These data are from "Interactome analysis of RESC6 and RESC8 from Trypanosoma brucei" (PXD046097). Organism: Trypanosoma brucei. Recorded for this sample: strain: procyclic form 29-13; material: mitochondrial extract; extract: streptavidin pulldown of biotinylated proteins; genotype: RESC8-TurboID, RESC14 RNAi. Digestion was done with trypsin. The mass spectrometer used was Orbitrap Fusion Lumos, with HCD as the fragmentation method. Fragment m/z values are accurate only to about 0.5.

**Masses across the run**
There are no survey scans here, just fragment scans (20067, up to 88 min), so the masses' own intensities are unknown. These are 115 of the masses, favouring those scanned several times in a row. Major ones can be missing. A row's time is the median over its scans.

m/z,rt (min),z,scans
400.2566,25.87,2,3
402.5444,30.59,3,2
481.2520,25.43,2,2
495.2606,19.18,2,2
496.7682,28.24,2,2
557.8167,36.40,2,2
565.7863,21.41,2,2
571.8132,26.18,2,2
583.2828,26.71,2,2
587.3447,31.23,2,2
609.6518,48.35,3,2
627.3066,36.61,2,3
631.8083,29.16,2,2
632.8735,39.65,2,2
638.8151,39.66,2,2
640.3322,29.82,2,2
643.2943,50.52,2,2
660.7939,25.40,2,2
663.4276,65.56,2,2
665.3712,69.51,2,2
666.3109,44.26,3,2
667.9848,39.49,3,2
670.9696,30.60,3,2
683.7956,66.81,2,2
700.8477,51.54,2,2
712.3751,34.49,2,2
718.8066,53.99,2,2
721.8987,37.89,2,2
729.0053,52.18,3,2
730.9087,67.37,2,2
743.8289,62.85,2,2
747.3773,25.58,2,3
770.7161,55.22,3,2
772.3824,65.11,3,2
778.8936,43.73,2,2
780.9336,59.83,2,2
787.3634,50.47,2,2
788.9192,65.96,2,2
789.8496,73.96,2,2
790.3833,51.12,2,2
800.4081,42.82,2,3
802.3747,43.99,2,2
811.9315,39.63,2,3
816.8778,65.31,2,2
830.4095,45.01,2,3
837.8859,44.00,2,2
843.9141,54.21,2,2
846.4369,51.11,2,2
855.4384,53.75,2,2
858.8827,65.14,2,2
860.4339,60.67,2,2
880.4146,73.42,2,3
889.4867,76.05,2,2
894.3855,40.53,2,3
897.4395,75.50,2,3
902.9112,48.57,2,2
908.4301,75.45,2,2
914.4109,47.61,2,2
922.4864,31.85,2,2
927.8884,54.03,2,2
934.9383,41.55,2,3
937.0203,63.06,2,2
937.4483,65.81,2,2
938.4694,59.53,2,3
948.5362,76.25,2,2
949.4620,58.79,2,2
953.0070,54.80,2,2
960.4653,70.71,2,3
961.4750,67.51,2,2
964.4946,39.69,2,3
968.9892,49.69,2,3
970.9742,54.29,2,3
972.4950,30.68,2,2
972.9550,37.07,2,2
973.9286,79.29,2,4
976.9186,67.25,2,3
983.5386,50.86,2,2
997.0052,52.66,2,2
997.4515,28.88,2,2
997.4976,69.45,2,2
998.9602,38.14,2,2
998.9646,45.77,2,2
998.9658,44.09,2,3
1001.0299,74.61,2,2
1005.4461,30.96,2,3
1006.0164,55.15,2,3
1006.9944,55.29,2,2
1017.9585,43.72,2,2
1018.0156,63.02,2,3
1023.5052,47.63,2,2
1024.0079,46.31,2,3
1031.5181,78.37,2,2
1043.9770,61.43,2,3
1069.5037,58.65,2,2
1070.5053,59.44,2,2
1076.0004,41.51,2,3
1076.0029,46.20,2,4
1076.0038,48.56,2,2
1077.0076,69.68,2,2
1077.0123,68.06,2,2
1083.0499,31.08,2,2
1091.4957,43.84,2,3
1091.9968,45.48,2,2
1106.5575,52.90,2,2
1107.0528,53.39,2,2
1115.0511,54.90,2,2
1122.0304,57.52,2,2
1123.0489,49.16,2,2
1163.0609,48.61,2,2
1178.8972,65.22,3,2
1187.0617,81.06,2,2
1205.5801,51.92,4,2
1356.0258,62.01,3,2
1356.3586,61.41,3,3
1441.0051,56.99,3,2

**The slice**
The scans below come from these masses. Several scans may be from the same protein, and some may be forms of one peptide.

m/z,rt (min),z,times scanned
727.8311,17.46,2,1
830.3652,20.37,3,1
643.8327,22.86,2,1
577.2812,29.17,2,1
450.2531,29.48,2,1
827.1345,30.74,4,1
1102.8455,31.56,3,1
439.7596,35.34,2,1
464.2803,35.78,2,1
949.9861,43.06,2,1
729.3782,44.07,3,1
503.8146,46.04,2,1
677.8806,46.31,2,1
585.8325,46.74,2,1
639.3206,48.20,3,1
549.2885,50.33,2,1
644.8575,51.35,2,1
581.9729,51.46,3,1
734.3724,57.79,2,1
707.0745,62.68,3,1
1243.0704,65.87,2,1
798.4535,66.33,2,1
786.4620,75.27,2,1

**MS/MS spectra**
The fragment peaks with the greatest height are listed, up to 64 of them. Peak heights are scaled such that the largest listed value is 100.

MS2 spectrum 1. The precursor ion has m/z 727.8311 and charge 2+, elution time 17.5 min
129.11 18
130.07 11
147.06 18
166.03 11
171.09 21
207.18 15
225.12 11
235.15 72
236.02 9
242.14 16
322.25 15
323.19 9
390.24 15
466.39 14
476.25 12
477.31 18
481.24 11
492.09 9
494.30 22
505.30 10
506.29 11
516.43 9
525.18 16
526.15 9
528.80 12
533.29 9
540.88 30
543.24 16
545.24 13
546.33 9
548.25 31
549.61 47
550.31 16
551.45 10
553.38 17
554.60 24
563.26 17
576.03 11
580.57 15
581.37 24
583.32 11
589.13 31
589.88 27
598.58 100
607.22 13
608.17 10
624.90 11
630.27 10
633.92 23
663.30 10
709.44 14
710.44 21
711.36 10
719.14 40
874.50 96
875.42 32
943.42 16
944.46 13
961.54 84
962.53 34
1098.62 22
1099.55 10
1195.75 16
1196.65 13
Labelled peaks:
129.11  y(1)-H2O
147.06  y(1)
171.09  b(2)-H2O
242.14  b(3)-H2O
390.24  y(4)
466.39  a(5)
476.25  b(5)-H2O
477.31  y(5)
494.30  b(5)
540.88  y(11)-H2O++
548.25  y(6)
549.61  y(11)++
553.38  a(6)
563.26  b(6)-H2O
581.37  b(6)
598.58  y(12)++
633.92  y(13)++
663.30  y(7)
719.14  parent-H2O++
874.50  y(9)
875.42  y(9) isotope
961.54  y(10)
962.53  y(10) isotope
1098.62  y(11)
1099.55  y(11) isotope
1195.75  y(12)
1196.65  y(12) isotope
Peptide call: TSAPHSPNDASGGEK (confident)
Source protein: Uncharacterized protein (Tb08.5H5.720, Q57UI2)

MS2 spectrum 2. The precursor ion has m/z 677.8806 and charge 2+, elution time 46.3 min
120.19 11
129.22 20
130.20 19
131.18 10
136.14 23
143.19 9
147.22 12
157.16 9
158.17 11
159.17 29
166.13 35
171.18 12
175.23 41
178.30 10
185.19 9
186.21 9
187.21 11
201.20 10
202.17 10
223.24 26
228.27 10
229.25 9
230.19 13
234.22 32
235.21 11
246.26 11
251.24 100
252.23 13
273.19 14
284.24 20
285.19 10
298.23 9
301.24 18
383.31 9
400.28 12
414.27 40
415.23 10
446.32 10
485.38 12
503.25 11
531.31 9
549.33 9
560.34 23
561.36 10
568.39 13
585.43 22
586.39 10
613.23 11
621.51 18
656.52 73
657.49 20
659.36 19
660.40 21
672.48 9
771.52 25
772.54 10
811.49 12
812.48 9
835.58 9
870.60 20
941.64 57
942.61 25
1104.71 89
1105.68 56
Labelled peaks:
136.14  imm Y
157.16  y(1)-H2O
158.17  y(1)-NH3
175.23  y(1)
223.24  a(2)
251.24  b(2)
414.27  b(3)
415.23  b(3) isotope
485.38  b(4)
568.39  y(5)-NH3
585.43  y(5)
586.39  y(5) isotope
621.51  y(11)++
656.52  y(6)
657.49  y(6) isotope
771.52  y(7)
772.54  y(7) isotope
870.60  y(8)
941.64  y(9)
942.61  y(9) isotope
1104.71  y(10)
1105.68  y(10) isotope
Peptide call: LHYAVDAPLSIR (confident)
Source protein: Heat shock protein, mitochondrial, putative (Tb11.02.0250, Q386P5)

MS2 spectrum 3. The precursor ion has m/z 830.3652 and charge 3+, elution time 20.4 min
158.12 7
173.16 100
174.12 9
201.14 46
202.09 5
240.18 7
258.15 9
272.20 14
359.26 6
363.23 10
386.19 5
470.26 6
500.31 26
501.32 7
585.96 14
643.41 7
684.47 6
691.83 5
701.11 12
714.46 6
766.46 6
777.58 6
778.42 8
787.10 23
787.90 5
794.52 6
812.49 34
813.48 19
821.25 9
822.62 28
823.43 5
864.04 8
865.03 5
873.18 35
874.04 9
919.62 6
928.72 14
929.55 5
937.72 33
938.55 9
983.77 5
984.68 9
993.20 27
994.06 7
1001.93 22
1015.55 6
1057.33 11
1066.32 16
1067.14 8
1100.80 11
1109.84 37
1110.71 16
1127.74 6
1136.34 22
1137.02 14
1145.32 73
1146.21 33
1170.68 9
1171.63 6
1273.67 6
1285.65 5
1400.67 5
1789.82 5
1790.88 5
Labelled peaks:
173.16  a(2)
201.14  b(2)
258.15  y(2)-H2O
272.20  b(3)
359.26  b(4)
363.23  y(3)
470.26  b(5)-H2O
500.31  y(4)
501.32  y(4) isotope
585.96  y(11)++
643.41  y(12)++
691.83  y(13)-H2O++
701.11  y(13)++
714.46  y(6)
787.10  y(15)++
822.62  y(16)++
864.04  y(17)-H2O++
873.18  y(17)++
937.72  y(18)++
1057.33  y(20)-H2O++ or y(20)-NH3++
1066.32  y(20)++
1100.80  y(21)-H2O++ or y(21)-NH3++
1109.84  y(21)++
1136.34  y(22)-H2O++ or y(22)-NH3++
1145.32  y(22)++
1170.68  y(11)
1171.63  y(11) isotope
1285.65  y(12)
1400.67  y(13)
Peptide call: TVASEQETAGDDDGRGGEVDHSEK (confident)
Source protein: Flagellar radial spoke protein-like, putative (Tb03.28C22.890, Q57WA5)

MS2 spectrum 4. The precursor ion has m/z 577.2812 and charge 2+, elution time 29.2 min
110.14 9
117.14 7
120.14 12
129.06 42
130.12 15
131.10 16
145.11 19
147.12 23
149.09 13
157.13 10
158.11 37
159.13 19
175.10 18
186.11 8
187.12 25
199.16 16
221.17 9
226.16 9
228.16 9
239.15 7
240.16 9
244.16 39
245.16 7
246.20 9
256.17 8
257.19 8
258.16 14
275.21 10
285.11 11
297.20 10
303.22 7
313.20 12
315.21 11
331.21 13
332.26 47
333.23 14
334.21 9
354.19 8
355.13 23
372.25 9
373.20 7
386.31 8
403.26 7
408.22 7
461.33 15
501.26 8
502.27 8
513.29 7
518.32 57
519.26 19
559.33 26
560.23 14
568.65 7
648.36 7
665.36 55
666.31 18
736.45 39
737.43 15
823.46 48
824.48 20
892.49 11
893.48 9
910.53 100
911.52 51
Labelled peaks:
117.14  a(2)
120.14  imm F
145.11  b(2)
147.12  y(1)
226.16  b(3)-H2O
244.16  b(3)
257.19  y(2)-H2O
258.16  y(2)-NH3
275.21  y(2)
303.22  a(4)
313.20  b(4)-H2O
315.21  y(3)-NH3
331.21  b(4)
332.26  y(3)
403.26  y(8)-H2O++
461.33  y(4)
501.26  y(5)-NH3
518.32  y(5)
519.26  y(5) isotope
648.36  y(6)-NH3
665.36  y(6)
666.31  y(6) isotope
736.45  y(7)
737.43  y(7) isotope
823.46  y(8)
824.48  y(8) isotope
892.49  y(9)-H2O
910.53  y(9)
911.52  y(9) isotope
Peptide call: SGVSSAFGEGQK (confident)
Source protein: Uncharacterized protein (Tb08.5H5.720, Q57UI2)

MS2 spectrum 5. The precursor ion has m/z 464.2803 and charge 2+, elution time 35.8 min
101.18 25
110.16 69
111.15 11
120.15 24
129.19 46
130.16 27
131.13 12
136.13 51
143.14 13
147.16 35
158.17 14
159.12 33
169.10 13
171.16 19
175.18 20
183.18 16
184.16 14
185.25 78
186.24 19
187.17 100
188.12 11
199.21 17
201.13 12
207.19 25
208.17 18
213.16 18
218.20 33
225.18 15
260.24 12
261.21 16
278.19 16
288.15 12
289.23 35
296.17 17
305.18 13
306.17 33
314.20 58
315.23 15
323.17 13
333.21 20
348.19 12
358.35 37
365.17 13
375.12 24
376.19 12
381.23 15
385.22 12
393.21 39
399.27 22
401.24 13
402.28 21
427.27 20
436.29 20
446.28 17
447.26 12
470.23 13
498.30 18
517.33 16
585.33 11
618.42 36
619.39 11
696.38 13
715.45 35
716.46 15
Labelled peaks:
129.19  y(1)-H2O
147.16  y(1)
185.25  a(2)
201.13  y(2)-NH3
213.16  b(2)
218.20  y(2)
289.23  y(3)
358.35  y(7)++
402.28  y(4)
517.33  y(5)
618.42  y(6)
619.39  y(6) isotope
715.45  y(7)
716.46  y(7) isotope
Peptide call: VLPTDIAAK (confident)
Source protein: Sperm-associated antigen 6 (TB927.1.2670, Q4GYV5)

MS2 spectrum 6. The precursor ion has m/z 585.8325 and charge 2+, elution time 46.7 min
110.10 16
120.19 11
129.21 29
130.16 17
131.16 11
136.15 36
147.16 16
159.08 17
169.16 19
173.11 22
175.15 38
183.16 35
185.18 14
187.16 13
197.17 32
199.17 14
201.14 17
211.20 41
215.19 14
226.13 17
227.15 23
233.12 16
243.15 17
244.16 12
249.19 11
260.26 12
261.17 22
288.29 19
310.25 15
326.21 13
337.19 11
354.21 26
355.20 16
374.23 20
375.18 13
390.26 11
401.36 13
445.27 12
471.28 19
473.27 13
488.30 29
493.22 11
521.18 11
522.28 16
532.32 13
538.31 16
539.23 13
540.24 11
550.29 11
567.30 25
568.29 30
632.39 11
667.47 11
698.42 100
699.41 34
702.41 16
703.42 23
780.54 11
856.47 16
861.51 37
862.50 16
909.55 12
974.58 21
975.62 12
Labelled peaks:
136.15  imm Y
169.16  a(2)
175.15  y(1)
197.17  b(2)
310.25  b(3)
374.23  y(3)-NH3
445.27  a(4)
471.28  y(4)-NH3
473.27  b(4)
488.30  y(4)
698.42  y(6)
699.41  y(6) isotope
780.54  b(7)
861.51  y(7)
862.50  y(7) isotope
974.58  y(8)
975.62  y(8) isotope
Peptide call: VPLYPIPSER (confident)
Source protein: Uncharacterized protein (Tb10.6k15.1300, Q38A62)

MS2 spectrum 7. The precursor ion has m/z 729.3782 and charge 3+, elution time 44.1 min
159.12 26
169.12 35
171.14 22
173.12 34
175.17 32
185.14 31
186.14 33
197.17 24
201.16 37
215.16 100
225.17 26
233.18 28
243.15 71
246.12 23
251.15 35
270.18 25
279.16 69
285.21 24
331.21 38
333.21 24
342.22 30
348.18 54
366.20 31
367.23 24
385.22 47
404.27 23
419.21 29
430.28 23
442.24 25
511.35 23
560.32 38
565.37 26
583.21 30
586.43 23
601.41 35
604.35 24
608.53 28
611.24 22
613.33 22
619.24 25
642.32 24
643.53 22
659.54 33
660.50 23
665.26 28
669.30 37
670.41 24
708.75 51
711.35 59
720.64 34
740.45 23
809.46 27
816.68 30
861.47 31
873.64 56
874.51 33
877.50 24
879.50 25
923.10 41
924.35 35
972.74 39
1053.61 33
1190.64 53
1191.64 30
Labelled peaks:
159.12  y(3)++
175.17  y(1)
215.16  a(2)
225.17  b(2)-H2O
243.15  b(2)
246.12  y(2)
342.22  b(3)
430.28  y(4)
586.43  b(15)+++
608.53  b(6)-H2O
809.46  y(7)
816.68  y(14)++
873.64  y(15)++
923.10  y(16)++
972.74  y(17)++
1053.61  y(9)
1190.64  y(10)
1191.64  y(10) isotope
Peptide call: EIVVNAIEKHEDSYELAAR (confident)
Source protein: Dynein light chain (Tb10.70.2520, Q38BD2)

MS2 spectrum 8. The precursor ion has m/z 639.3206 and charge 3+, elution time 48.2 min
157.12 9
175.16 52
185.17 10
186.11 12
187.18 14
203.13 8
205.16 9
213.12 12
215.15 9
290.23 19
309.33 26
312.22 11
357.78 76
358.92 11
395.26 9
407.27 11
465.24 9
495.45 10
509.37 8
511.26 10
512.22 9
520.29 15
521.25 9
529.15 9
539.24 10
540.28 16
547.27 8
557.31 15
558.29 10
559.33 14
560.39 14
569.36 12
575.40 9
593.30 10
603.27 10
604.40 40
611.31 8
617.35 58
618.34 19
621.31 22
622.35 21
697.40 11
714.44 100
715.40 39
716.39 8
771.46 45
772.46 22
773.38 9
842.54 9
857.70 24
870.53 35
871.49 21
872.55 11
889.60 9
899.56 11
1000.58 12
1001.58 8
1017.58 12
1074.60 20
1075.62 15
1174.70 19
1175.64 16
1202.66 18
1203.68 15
Labelled peaks:
175.16  y(1)
185.17  b(2)-H2O
203.13  b(2)
290.23  y(2) or b(3)
309.33  y(5)++
357.78  y(6)++
509.37  b(9)++
520.29  y(4)
559.33  b(5)
617.35  y(5)
618.34  y(5) isotope
697.40  y(6)-NH3
714.44  y(6)
715.40  y(6) isotope
771.46  b(7)
772.46  b(7) isotope
842.54  y(7)
857.70  y(15)++
870.53  b(8)
899.56  y(8)
1017.58  b(9)
1074.60  b(10)
1075.62  b(10) isotope
1202.66  b(11)
1203.68  b(11) isotope
Peptide call: AMSLRPDVFGQPPTEDR (confident)
Source protein: Uncharacterized protein (Tb08.5H5.720, Q57UI2)

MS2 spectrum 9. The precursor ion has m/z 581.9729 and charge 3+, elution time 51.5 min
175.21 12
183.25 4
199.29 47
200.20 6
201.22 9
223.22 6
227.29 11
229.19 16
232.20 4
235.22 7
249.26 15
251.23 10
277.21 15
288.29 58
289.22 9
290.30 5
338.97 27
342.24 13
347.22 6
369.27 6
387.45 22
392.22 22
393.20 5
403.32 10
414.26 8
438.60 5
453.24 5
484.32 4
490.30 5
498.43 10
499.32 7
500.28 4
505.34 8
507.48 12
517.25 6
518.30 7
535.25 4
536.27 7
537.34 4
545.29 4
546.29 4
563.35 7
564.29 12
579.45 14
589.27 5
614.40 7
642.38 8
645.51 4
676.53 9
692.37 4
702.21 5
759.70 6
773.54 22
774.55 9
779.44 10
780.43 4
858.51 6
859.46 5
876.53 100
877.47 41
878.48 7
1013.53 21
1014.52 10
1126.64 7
Labelled peaks:
175.21  y(1)
199.29  a(2)
227.29  b(2)
288.29  y(2)
342.24  b(3)
403.32  y(3)
498.43  y(9)-H2O++
507.48  y(9)++
518.30  y(4)
645.51  y(11)++
692.37  y(6)
779.44  y(7)
780.43  y(7) isotope
858.51  y(8)-H2O
876.53  y(8)
877.47  y(8) isotope
1013.53  y(9)
1014.52  y(9) isotope
1126.64  y(10)
Peptide call: LLDLYLHPSSSDDLR (confident)
Source protein: Sperm-associated antigen 6 (TB927.1.2670, Q4GYV5)

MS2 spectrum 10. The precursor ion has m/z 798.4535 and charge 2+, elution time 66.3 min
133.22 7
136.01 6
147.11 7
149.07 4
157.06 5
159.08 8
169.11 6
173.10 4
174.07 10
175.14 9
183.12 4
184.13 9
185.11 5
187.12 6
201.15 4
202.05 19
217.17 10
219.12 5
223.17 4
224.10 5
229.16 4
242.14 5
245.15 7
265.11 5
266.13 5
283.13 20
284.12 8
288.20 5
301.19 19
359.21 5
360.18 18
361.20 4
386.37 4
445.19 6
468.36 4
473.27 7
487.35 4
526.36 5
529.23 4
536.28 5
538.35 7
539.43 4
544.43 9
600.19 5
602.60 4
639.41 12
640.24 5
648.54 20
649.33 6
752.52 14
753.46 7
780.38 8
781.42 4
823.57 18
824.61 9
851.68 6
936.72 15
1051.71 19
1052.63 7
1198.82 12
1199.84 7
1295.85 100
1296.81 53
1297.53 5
Labelled peaks:
157.06  y(1)-H2O
174.07  a(2)
175.14  y(1)
184.13  b(2)-H2O
202.05  b(2)
283.13  b(3)-H2O
288.20  y(2)
301.19  b(3)
526.36  y(9)++
538.35  y(4)
639.41  y(5)
640.24  y(5) isotope
648.54  y(11)++
752.52  y(6)
753.46  y(6) isotope
823.57  y(7)
824.61  y(7) isotope
936.72  y(8)
1051.71  y(9)
1052.63  y(9) isotope
1198.82  y(10)
1199.84  y(10) isotope
1295.85  y(11)
1296.81  y(11) isotope
Peptide call: NSVPFDLALTHILR (confident)
Source protein: Uncharacterized protein (Tb06.26G9.680, Q587B7)

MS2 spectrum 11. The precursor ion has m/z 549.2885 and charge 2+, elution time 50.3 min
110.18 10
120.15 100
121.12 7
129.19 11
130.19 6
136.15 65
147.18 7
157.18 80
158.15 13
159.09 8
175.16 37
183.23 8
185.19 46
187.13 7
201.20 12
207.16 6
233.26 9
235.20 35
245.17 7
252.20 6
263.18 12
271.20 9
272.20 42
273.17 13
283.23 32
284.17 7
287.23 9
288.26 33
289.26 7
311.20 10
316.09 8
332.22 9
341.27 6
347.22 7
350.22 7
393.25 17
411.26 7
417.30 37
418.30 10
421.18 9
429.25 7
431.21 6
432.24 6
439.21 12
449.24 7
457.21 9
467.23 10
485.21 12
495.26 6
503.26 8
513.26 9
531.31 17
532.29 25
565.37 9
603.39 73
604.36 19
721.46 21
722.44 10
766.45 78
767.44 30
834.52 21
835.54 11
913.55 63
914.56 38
Labelled peaks:
120.15  imm F
136.15  imm Y
157.18  a(2) or y(1)-H2O
175.16  y(1)
185.19  b(2)
271.20  y(2)-NH3
288.26  y(2)
332.22  b(3)
417.30  y(3)
418.30  y(3) isotope
457.21  y(7)++
495.26  b(4)
532.29  y(4)
603.39  y(5)
604.36  y(5) isotope
766.45  y(6)
767.44  y(6) isotope
913.55  y(7)
914.56  y(7) isotope
Peptide call: ALFYADELR (confident)
Source protein: Uncharacterized protein (Tb08.5H5.720, Q57UI2)

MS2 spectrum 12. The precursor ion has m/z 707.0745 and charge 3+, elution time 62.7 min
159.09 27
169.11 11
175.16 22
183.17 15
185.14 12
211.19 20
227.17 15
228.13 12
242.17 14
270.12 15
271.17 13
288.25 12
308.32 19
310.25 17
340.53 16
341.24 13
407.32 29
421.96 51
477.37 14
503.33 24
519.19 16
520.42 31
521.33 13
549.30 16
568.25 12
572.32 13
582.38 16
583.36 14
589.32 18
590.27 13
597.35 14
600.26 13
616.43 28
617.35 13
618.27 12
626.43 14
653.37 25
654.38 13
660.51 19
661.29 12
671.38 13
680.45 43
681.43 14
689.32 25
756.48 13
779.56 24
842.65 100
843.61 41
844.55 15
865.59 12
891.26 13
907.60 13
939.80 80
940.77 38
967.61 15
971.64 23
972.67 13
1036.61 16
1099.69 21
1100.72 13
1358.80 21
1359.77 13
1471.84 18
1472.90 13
Labelled peaks:
175.16  y(1)
242.17  b(3)
421.96  y(7)++
503.33  y(4)
549.30  b(6)
600.26  y(10)++
616.43  y(5)
617.35  y(5) isotope
842.65  y(7) or y(14)++
891.26  y(15)++
939.80  y(16)++
971.64  y(8)
972.67  y(8) isotope
1099.69  y(9)
1100.72  y(9) isotope
1358.80  y(11)
1359.77  y(11) isotope
1471.84  y(12)
1472.90  y(12) isotope
Peptide call: GAIPPLVLC[Carbamidomethyl]VQEPELSLKR (confident)
Source protein: Sperm-associated antigen 6 (TB927.1.2670, Q4GYV5)

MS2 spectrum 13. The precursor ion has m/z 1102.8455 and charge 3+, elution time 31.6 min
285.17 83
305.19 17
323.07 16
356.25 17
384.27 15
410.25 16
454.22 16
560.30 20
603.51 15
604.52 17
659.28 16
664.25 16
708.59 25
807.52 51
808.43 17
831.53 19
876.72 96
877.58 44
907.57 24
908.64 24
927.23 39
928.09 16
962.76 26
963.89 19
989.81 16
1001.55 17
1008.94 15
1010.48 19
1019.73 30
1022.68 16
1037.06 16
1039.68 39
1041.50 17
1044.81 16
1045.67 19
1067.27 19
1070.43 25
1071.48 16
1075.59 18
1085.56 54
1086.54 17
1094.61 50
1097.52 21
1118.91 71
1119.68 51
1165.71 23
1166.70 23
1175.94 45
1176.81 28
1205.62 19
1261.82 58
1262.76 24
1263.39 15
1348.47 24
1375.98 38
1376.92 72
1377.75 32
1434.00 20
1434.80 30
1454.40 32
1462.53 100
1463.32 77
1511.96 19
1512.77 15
Labelled peaks:
285.17  b(3)
356.25  a(4)
384.27  b(4)
410.25  y(3)-H2O
454.22  y(8)++
876.72  y(16)++
907.57  y(8)
927.23  y(17)++
962.76  y(18)++
1019.73  y(19)++
1022.68  y(9)
1085.56  b(23)++
1118.91  y(21)++
1166.70  y(22)-H2O++
1175.94  y(22)++
1261.82  y(24)++
1375.98  y(27)++
1434.00  y(28)++
1454.40  b(16)
1462.53  y(29)++
1511.96  y(30)++
Peptide call: VGQVGN[Deamidated]GGDGDNPTNATPSETEADDAHGLTRPR (unlikely); VGQVGNGGDGDNPTNATPSETEADDAHGLTRPR selected as M+1 (unlikely); VGQVGNGGDGDN[Deamidated]PTNATPSETEADDAHGLTRPR (unlikely); VGQVGNGGDGDNPTN[Deamidated]ATPSETEADDAHGLTRPR (unlikely)
Source protein: Uncharacterized protein (Tb08.5H5.720, Q57UI2)

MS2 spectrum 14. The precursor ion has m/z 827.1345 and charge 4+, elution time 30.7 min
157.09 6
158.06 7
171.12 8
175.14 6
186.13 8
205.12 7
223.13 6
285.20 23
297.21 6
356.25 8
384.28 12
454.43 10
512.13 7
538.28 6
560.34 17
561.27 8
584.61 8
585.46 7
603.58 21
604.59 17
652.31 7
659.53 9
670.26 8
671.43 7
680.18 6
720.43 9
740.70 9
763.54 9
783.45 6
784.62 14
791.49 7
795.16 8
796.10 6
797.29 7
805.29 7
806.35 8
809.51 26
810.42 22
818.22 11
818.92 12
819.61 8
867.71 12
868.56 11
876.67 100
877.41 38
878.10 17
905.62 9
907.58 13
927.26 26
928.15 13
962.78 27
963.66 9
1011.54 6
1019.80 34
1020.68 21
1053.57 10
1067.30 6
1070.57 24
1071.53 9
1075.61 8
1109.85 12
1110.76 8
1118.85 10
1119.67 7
Labelled peaks:
158.06  y(1)-NH3
175.14  y(1)
285.20  b(3)
356.25  a(4)
384.28  b(4)
454.43  y(8)++
538.28  b(6)-NH3
652.31  b(8)-NH3
784.62  y(14)++
876.67  y(16)++
907.58  y(8)
927.26  y(17)++
962.78  y(18)++
1019.80  y(19)++
1053.57  b(12)-NH3
1118.85  y(21)++
Peptide call: VGQVGNGGDGDNPTNATPSETEADDAHGLTRPR (probable)
Source protein: Uncharacterized protein (Tb08.5H5.720, Q57UI2)

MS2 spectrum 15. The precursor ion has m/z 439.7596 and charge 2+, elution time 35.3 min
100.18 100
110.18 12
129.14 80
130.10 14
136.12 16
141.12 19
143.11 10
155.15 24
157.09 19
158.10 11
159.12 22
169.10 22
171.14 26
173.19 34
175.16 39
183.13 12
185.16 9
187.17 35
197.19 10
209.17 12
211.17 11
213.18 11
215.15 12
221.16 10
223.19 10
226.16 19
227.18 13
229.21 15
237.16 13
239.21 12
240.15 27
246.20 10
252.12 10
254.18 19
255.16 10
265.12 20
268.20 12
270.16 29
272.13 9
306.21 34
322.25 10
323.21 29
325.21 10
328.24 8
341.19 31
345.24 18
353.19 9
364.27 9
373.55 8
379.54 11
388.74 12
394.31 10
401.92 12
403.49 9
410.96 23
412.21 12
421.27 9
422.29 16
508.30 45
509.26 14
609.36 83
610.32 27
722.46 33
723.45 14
Labelled peaks:
129.14  a(2)
136.12  imm Y
157.09  b(2)
175.16  y(1)
246.20  y(2)
252.12  b(3)-H2O
270.16  b(3)
328.24  y(3)-NH3
345.24  y(3)
353.19  b(4)-H2O
508.30  y(4)
509.26  y(4) isotope
609.36  y(5)
610.32  y(5) isotope
722.46  y(6)
723.45  y(6) isotope
Peptide call: GVITYVAR (confident)
Source protein: Uncharacterized protein (Tb08.5H5.720, Q57UI2)

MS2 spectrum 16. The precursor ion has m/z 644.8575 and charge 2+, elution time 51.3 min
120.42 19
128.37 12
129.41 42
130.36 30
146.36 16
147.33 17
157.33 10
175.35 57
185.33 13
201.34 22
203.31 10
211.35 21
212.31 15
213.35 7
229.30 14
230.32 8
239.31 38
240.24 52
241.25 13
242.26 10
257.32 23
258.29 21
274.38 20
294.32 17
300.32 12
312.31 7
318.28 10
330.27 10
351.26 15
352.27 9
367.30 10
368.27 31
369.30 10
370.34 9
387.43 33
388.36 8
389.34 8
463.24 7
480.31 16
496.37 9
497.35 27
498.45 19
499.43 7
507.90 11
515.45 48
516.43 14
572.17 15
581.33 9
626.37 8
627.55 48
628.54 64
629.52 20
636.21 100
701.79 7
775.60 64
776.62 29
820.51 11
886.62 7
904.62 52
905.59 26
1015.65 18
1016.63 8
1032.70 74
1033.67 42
Labelled peaks:
175.35  y(1)
229.30  a(2)
239.31  b(2)-H2O
240.24  b(2)-NH3
257.32  b(2) or y(2)-NH3
274.38  y(2)
367.30  b(3)-H2O
368.27  b(3)-NH3
369.30  b(3)-NH3 isotope
387.43  y(3)
496.37  b(4)-H2O
497.35  b(4)-NH3
515.45  y(4)
516.43  y(4) isotope
628.54  y(5)
629.52  y(5) isotope
636.21  parent-H2O++
775.60  y(6)
776.62  y(6) isotope
886.62  y(7)-H2O
904.62  y(7)
905.59  y(7) isotope
1015.65  b(8)
1016.63  b(8) isotope
1032.70  y(8)
1033.67  y(8) isotope
Peptide call: QQQEFLQLVR (confident)
Source protein: Uncharacterized protein (Tb08.5H5.720, Q57UI2)

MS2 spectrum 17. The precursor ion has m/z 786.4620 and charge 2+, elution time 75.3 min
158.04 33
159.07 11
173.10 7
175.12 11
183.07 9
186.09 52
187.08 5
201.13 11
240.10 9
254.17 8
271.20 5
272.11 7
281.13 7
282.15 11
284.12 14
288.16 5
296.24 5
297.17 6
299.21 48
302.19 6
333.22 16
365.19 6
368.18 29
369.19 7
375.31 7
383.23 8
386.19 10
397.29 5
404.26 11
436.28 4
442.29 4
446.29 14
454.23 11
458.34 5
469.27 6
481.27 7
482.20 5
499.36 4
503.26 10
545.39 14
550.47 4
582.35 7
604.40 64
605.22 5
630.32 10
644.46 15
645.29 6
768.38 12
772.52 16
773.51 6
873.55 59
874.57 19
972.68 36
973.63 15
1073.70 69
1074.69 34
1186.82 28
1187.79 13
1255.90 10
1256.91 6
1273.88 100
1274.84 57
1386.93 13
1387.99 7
Labelled peaks:
158.04  a(2)
175.12  y(1)
186.09  b(2)
281.13  b(3)-H2O
282.15  b(3)-NH3
288.16  y(2)
299.21  b(3)
368.18  b(4)-H2O
375.31  y(3)
386.19  b(4)
446.29  y(4)
481.27  b(5)-H2O
499.36  b(5)
545.39  y(5)
582.35  b(6)-H2O
644.46  y(6)
645.29  y(6) isotope
772.52  y(7)
773.51  y(7) isotope
873.55  y(8)
874.57  y(8) isotope
972.68  y(9)
973.63  y(9) isotope
1073.70  y(10)
1074.69  y(10) isotope
1186.82  y(11)
1187.79  y(11) isotope
1273.88  y(12)
1274.84  y(12) isotope
1386.93  y(13)
1387.99  y(13) isotope
Peptide call: NAISLTVTQVVASLR (confident)
Source protein: Uncharacterized protein (Tb08.5H5.720, Q57UI2)

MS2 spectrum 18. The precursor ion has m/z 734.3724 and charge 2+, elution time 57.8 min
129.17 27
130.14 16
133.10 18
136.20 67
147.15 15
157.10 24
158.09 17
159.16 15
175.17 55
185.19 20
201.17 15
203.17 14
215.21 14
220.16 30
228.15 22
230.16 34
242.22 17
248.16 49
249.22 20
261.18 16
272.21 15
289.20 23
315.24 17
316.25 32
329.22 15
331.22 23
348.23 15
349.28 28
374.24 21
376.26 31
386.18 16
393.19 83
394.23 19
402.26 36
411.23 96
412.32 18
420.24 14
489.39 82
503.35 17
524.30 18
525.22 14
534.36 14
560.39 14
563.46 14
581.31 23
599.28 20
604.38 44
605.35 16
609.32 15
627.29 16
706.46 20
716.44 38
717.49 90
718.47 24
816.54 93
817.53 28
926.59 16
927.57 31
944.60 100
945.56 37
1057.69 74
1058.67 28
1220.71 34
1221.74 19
Labelled peaks:
133.10  a(1)
136.20  imm Y
157.10  y(1)-H2O
175.17  y(1)
220.16  a(2)
230.16  b(2)-H2O
248.16  b(2)
272.21  y(2)-NH3
289.20  y(2)
376.26  y(3)
393.19  b(3)-H2O
394.23  b(3)-H2O isotope
411.23  b(3)
412.32  b(3) isotope
489.39  y(4)
524.30  b(4)
604.38  y(5)
605.35  y(5) isotope
717.49  y(6)
718.47  y(6) isotope
816.54  y(7)
817.53  y(7) isotope
926.59  y(8)-H2O
927.57  y(8)-NH3
944.60  y(8)
945.56  y(8) isotope
1057.69  y(9)
1058.67  y(9) isotope
1220.71  y(10)
1221.74  y(10) isotope
Peptide call: C[Carbamidomethyl]SYLQVLDLSNR (confident)
Source protein: Uncharacterized protein (Tb08.5H5.720, Q57UI2)

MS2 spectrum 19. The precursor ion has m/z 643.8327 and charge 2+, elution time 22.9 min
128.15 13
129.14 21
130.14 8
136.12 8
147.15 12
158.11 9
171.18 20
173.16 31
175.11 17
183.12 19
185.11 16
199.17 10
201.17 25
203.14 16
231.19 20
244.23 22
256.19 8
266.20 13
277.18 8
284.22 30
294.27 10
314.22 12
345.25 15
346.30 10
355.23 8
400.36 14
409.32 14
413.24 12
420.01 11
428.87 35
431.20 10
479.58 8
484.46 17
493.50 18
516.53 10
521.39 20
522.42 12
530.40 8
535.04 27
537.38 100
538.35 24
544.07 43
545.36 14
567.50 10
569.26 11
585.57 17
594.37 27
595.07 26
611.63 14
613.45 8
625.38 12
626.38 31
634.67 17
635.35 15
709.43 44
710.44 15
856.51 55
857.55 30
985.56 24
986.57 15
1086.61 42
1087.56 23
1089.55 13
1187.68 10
Labelled peaks:
129.14  y(1)-H2O
147.15  y(1)
173.16  a(2)
183.12  b(2)-H2O
201.17  b(2)
244.23  y(2)
284.22  b(3)-H2O
355.23  y(6)++
400.36  y(3)
413.24  b(4)-H2O
428.87  y(7)++
431.20  b(4)
493.50  y(8)++
537.38  y(4)
538.35  y(4) isotope
544.07  y(9)++
594.37  y(10)++
709.43  y(6)
710.44  y(6) isotope
856.51  y(7)
857.55  y(7) isotope
985.56  y(8)
986.57  y(8) isotope
1086.61  y(9)
1087.56  y(9) isotope
1187.68  y(10)
Peptide call: VTTEFGDHRPK (confident)
Source protein: Flagellar radial spoke protein-like, putative (Tb03.28C22.890, Q57WA5)

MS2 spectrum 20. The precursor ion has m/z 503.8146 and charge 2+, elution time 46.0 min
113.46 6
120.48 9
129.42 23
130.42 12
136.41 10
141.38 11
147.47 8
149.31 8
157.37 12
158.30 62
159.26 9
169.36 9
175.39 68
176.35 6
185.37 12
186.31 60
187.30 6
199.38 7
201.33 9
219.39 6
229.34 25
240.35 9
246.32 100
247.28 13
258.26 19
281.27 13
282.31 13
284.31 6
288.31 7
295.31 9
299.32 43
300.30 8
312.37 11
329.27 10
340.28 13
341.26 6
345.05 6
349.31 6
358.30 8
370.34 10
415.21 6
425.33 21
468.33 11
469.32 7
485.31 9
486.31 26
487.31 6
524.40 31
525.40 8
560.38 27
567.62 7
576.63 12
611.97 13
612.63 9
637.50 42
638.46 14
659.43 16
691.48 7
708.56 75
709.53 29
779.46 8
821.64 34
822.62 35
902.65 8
Labelled peaks:
158.30  a(2)
175.39  y(1)
186.31  b(2)
281.27  b(3)-H2O
299.32  b(3)
312.37  y(2)
370.34  b(4)
425.33  y(3)
524.40  y(4)
525.40  y(4) isotope
637.50  y(5)
638.46  y(5) isotope
691.48  y(6)-NH3
708.56  y(6)
709.53  y(6) isotope
821.64  y(7)
Peptide call: NALALVLHR (confident)
Source protein: Uncharacterized protein (Tb08.5H5.720, Q57UI2)

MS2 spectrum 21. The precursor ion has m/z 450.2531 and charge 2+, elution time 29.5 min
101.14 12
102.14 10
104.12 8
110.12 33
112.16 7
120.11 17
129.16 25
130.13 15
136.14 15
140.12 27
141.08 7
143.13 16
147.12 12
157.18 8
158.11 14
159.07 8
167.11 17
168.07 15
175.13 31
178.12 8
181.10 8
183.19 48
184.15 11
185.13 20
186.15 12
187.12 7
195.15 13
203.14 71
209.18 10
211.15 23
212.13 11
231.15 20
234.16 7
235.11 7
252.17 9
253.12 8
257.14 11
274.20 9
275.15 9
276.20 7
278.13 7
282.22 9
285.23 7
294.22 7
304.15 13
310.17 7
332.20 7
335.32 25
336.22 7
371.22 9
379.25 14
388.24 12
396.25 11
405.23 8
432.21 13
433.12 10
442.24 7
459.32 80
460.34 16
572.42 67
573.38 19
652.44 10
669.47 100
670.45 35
Labelled peaks:
157.18  y(1)-H2O
158.11  y(1)-NH3
175.13  y(1)
203.14  a(2)
231.15  b(2)
274.20  y(2)
310.17  b(3)-H2O
335.32  y(6)++
371.22  y(3)-NH3
388.24  y(3)
442.24  y(4)-NH3
459.32  y(4)
460.34  y(4) isotope
572.42  y(5)
573.38  y(5) isotope
652.44  y(6)-NH3
669.47  y(6)
670.45  y(6) isotope
Peptide call: TEPLANVR (confident)
Source protein: Flagellar radial spoke protein-like, putative (Tb03.28C22.890, Q57WA5)

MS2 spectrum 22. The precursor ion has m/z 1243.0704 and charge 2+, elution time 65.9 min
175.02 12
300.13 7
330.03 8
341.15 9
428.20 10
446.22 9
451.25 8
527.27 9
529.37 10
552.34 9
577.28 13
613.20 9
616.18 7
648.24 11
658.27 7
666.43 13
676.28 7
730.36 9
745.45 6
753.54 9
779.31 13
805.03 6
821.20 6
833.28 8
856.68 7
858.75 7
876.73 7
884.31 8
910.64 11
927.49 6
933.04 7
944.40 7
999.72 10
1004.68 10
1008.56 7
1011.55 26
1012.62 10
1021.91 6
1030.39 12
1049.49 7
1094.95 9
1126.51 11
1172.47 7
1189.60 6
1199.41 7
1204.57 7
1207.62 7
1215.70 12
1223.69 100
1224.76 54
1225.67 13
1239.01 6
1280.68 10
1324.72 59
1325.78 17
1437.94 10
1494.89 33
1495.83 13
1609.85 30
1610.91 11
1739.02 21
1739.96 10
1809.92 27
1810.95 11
Labelled peaks:
330.03  b(3)-H2O
451.25  y(3)
552.34  y(4)
577.28  b(6)
648.24  a(7)
658.27  b(7)-H2O
666.43  y(5)
676.28  b(7)
730.36  b(8)-NH3
910.64  y(7)
1011.55  y(8)
1012.62  y(8) isotope
1030.39  b(11)-H2O
1126.51  y(9)
1223.69  y(10)
1224.76  y(10) isotope
1324.72  y(11)
1325.78  y(11) isotope
1437.94  y(12)
1494.89  y(13)
1495.83  y(13) isotope
1609.85  y(14)
1610.91  y(14) isotope
1739.02  y(15)
1739.96  y(15) isotope
1809.92  y(16)
1810.95  y(16) isotope
Peptide call: MSEGGDVAEDGLTPDTMLNTLYR (confident)
Source protein: Uncharacterized protein (Tb08.5H5.720, Q57UI2)

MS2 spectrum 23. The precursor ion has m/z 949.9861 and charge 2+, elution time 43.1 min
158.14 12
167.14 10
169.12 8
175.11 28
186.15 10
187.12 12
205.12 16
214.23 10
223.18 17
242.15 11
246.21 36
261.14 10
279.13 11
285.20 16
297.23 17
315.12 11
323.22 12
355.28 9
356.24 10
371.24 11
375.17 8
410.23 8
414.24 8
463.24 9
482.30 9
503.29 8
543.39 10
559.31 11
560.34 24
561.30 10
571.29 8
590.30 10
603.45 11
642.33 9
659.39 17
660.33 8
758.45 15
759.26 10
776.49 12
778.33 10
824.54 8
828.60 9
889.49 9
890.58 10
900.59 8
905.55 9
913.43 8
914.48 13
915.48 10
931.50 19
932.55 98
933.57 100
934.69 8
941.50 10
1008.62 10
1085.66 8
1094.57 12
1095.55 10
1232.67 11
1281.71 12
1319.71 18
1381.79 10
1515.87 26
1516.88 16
Labelled peaks:
158.14  y(1)-NH3
175.11  y(1)
214.23  y(2)-H2O
285.20  a(4)
356.24  a(5)
463.24  b(6)-H2O
590.30  y(6)
758.45  y(8)-H2O or y(17)++
776.49  y(8)
889.49  y(9)
1232.67  y(14)
1319.71  y(15)
1515.87  y(17)
1516.88  y(17) isotope
Peptide call: GVVGAPVSGGGDGISVATGEGR (probable)
Source protein: SET domain-containing protein (Tb10.389.0650, Q388V8)

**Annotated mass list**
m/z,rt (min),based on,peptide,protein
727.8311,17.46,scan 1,TSAPHSPNDASGGEK,Tb08.5H5.720
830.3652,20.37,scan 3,TVASEQETAGDDDGRGGEVDHSEK,Tb03.28C22.890
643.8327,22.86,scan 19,VTTEFGDHRPK,Tb03.28C22.890
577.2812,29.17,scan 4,SGVSSAFGEGQK,Tb08.5H5.720
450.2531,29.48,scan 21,TEPLANVR,Tb03.28C22.890
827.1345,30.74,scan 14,VGQVGNGGDGDNPTNATPSETEADDAHGLTRPR,Tb08.5H5.720
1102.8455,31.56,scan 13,VGQVGN[Deamidated]GGDGDNPTNATPSETEADDAHGLTRPR (modification uncertain),Tb08.5H5.720
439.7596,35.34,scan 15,GVITYVAR,Tb08.5H5.720
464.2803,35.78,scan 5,VLPTDIAAK,Sperm-associated antigen 6 (Q4GYV5)
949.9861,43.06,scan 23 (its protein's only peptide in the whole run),GVVGAPVSGGGDGISVATGEGR,SET domain-containing protein (Q388V8) (rests on one peptide)
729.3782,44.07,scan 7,EIVVNAIEKHEDSYELAAR,Dynein light chain (Q38BD2)
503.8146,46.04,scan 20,NALALVLHR,Tb08.5H5.720
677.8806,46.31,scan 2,LHYAVDAPLSIR,"Heat shock protein, mitochondrial, putative (Q386P5)"
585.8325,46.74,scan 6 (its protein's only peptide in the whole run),VPLYPIPSER,Uncharacterized protein (Q38A62) (rests on one peptide)
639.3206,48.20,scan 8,AMSLRPDVFGQPPTEDR,Tb08.5H5.720
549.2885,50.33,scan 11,ALFYADELR,Tb08.5H5.720
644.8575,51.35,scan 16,QQQEFLQLVR,Tb08.5H5.720
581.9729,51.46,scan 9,LLDLYLHPSSSDDLR,Sperm-associated antigen 6 (Q4GYV5)
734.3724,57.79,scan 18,C[Carbamidomethyl]SYLQVLDLSNR,Tb08.5H5.720
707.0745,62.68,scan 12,GAIPPLVLC[Carbamidomethyl]VQEPELSLKR,Sperm-associated antigen 6 (Q4GYV5)
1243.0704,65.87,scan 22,MSEGGDVAEDGLTPDTMLNTLYR,Tb08.5H5.720
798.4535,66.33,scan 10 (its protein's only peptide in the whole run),NSVPFDLALTHILR,Tb06.26G9.680 (rests on one peptide)
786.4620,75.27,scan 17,NAISLTVTQVVASLR,Tb08.5H5.720

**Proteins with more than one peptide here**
- Scans 1, 4, 8, 11, 13, 14, 15, 16, 17, 18, 20 and 22: 11 peptides of Uncharacterized protein (Tb08.5H5.720, Q57UI2). These scans cover residues 255-277, 516-548, 770-781, 1057-1068, 1350-1364, 1877-1886, 1998-2005, 2246-2254, 2386-2400 and 2490-2515 of its 2880 residues.
- Scans 3, 19 and 21: 3 peptides of Flagellar radial spoke protein-like, putative (Tb03.28C22.890, Q57WA5). These scans cover residues 54-64, 154-161 and 391-414 of its 548 residues.
- Scans 5, 9 and 12: 3 peptides of Sperm-associated antigen 6 (TB927.1.2670, Q4GYV5). These scans cover residues 167-185, 383-397 and 440-448 of its 513 residues.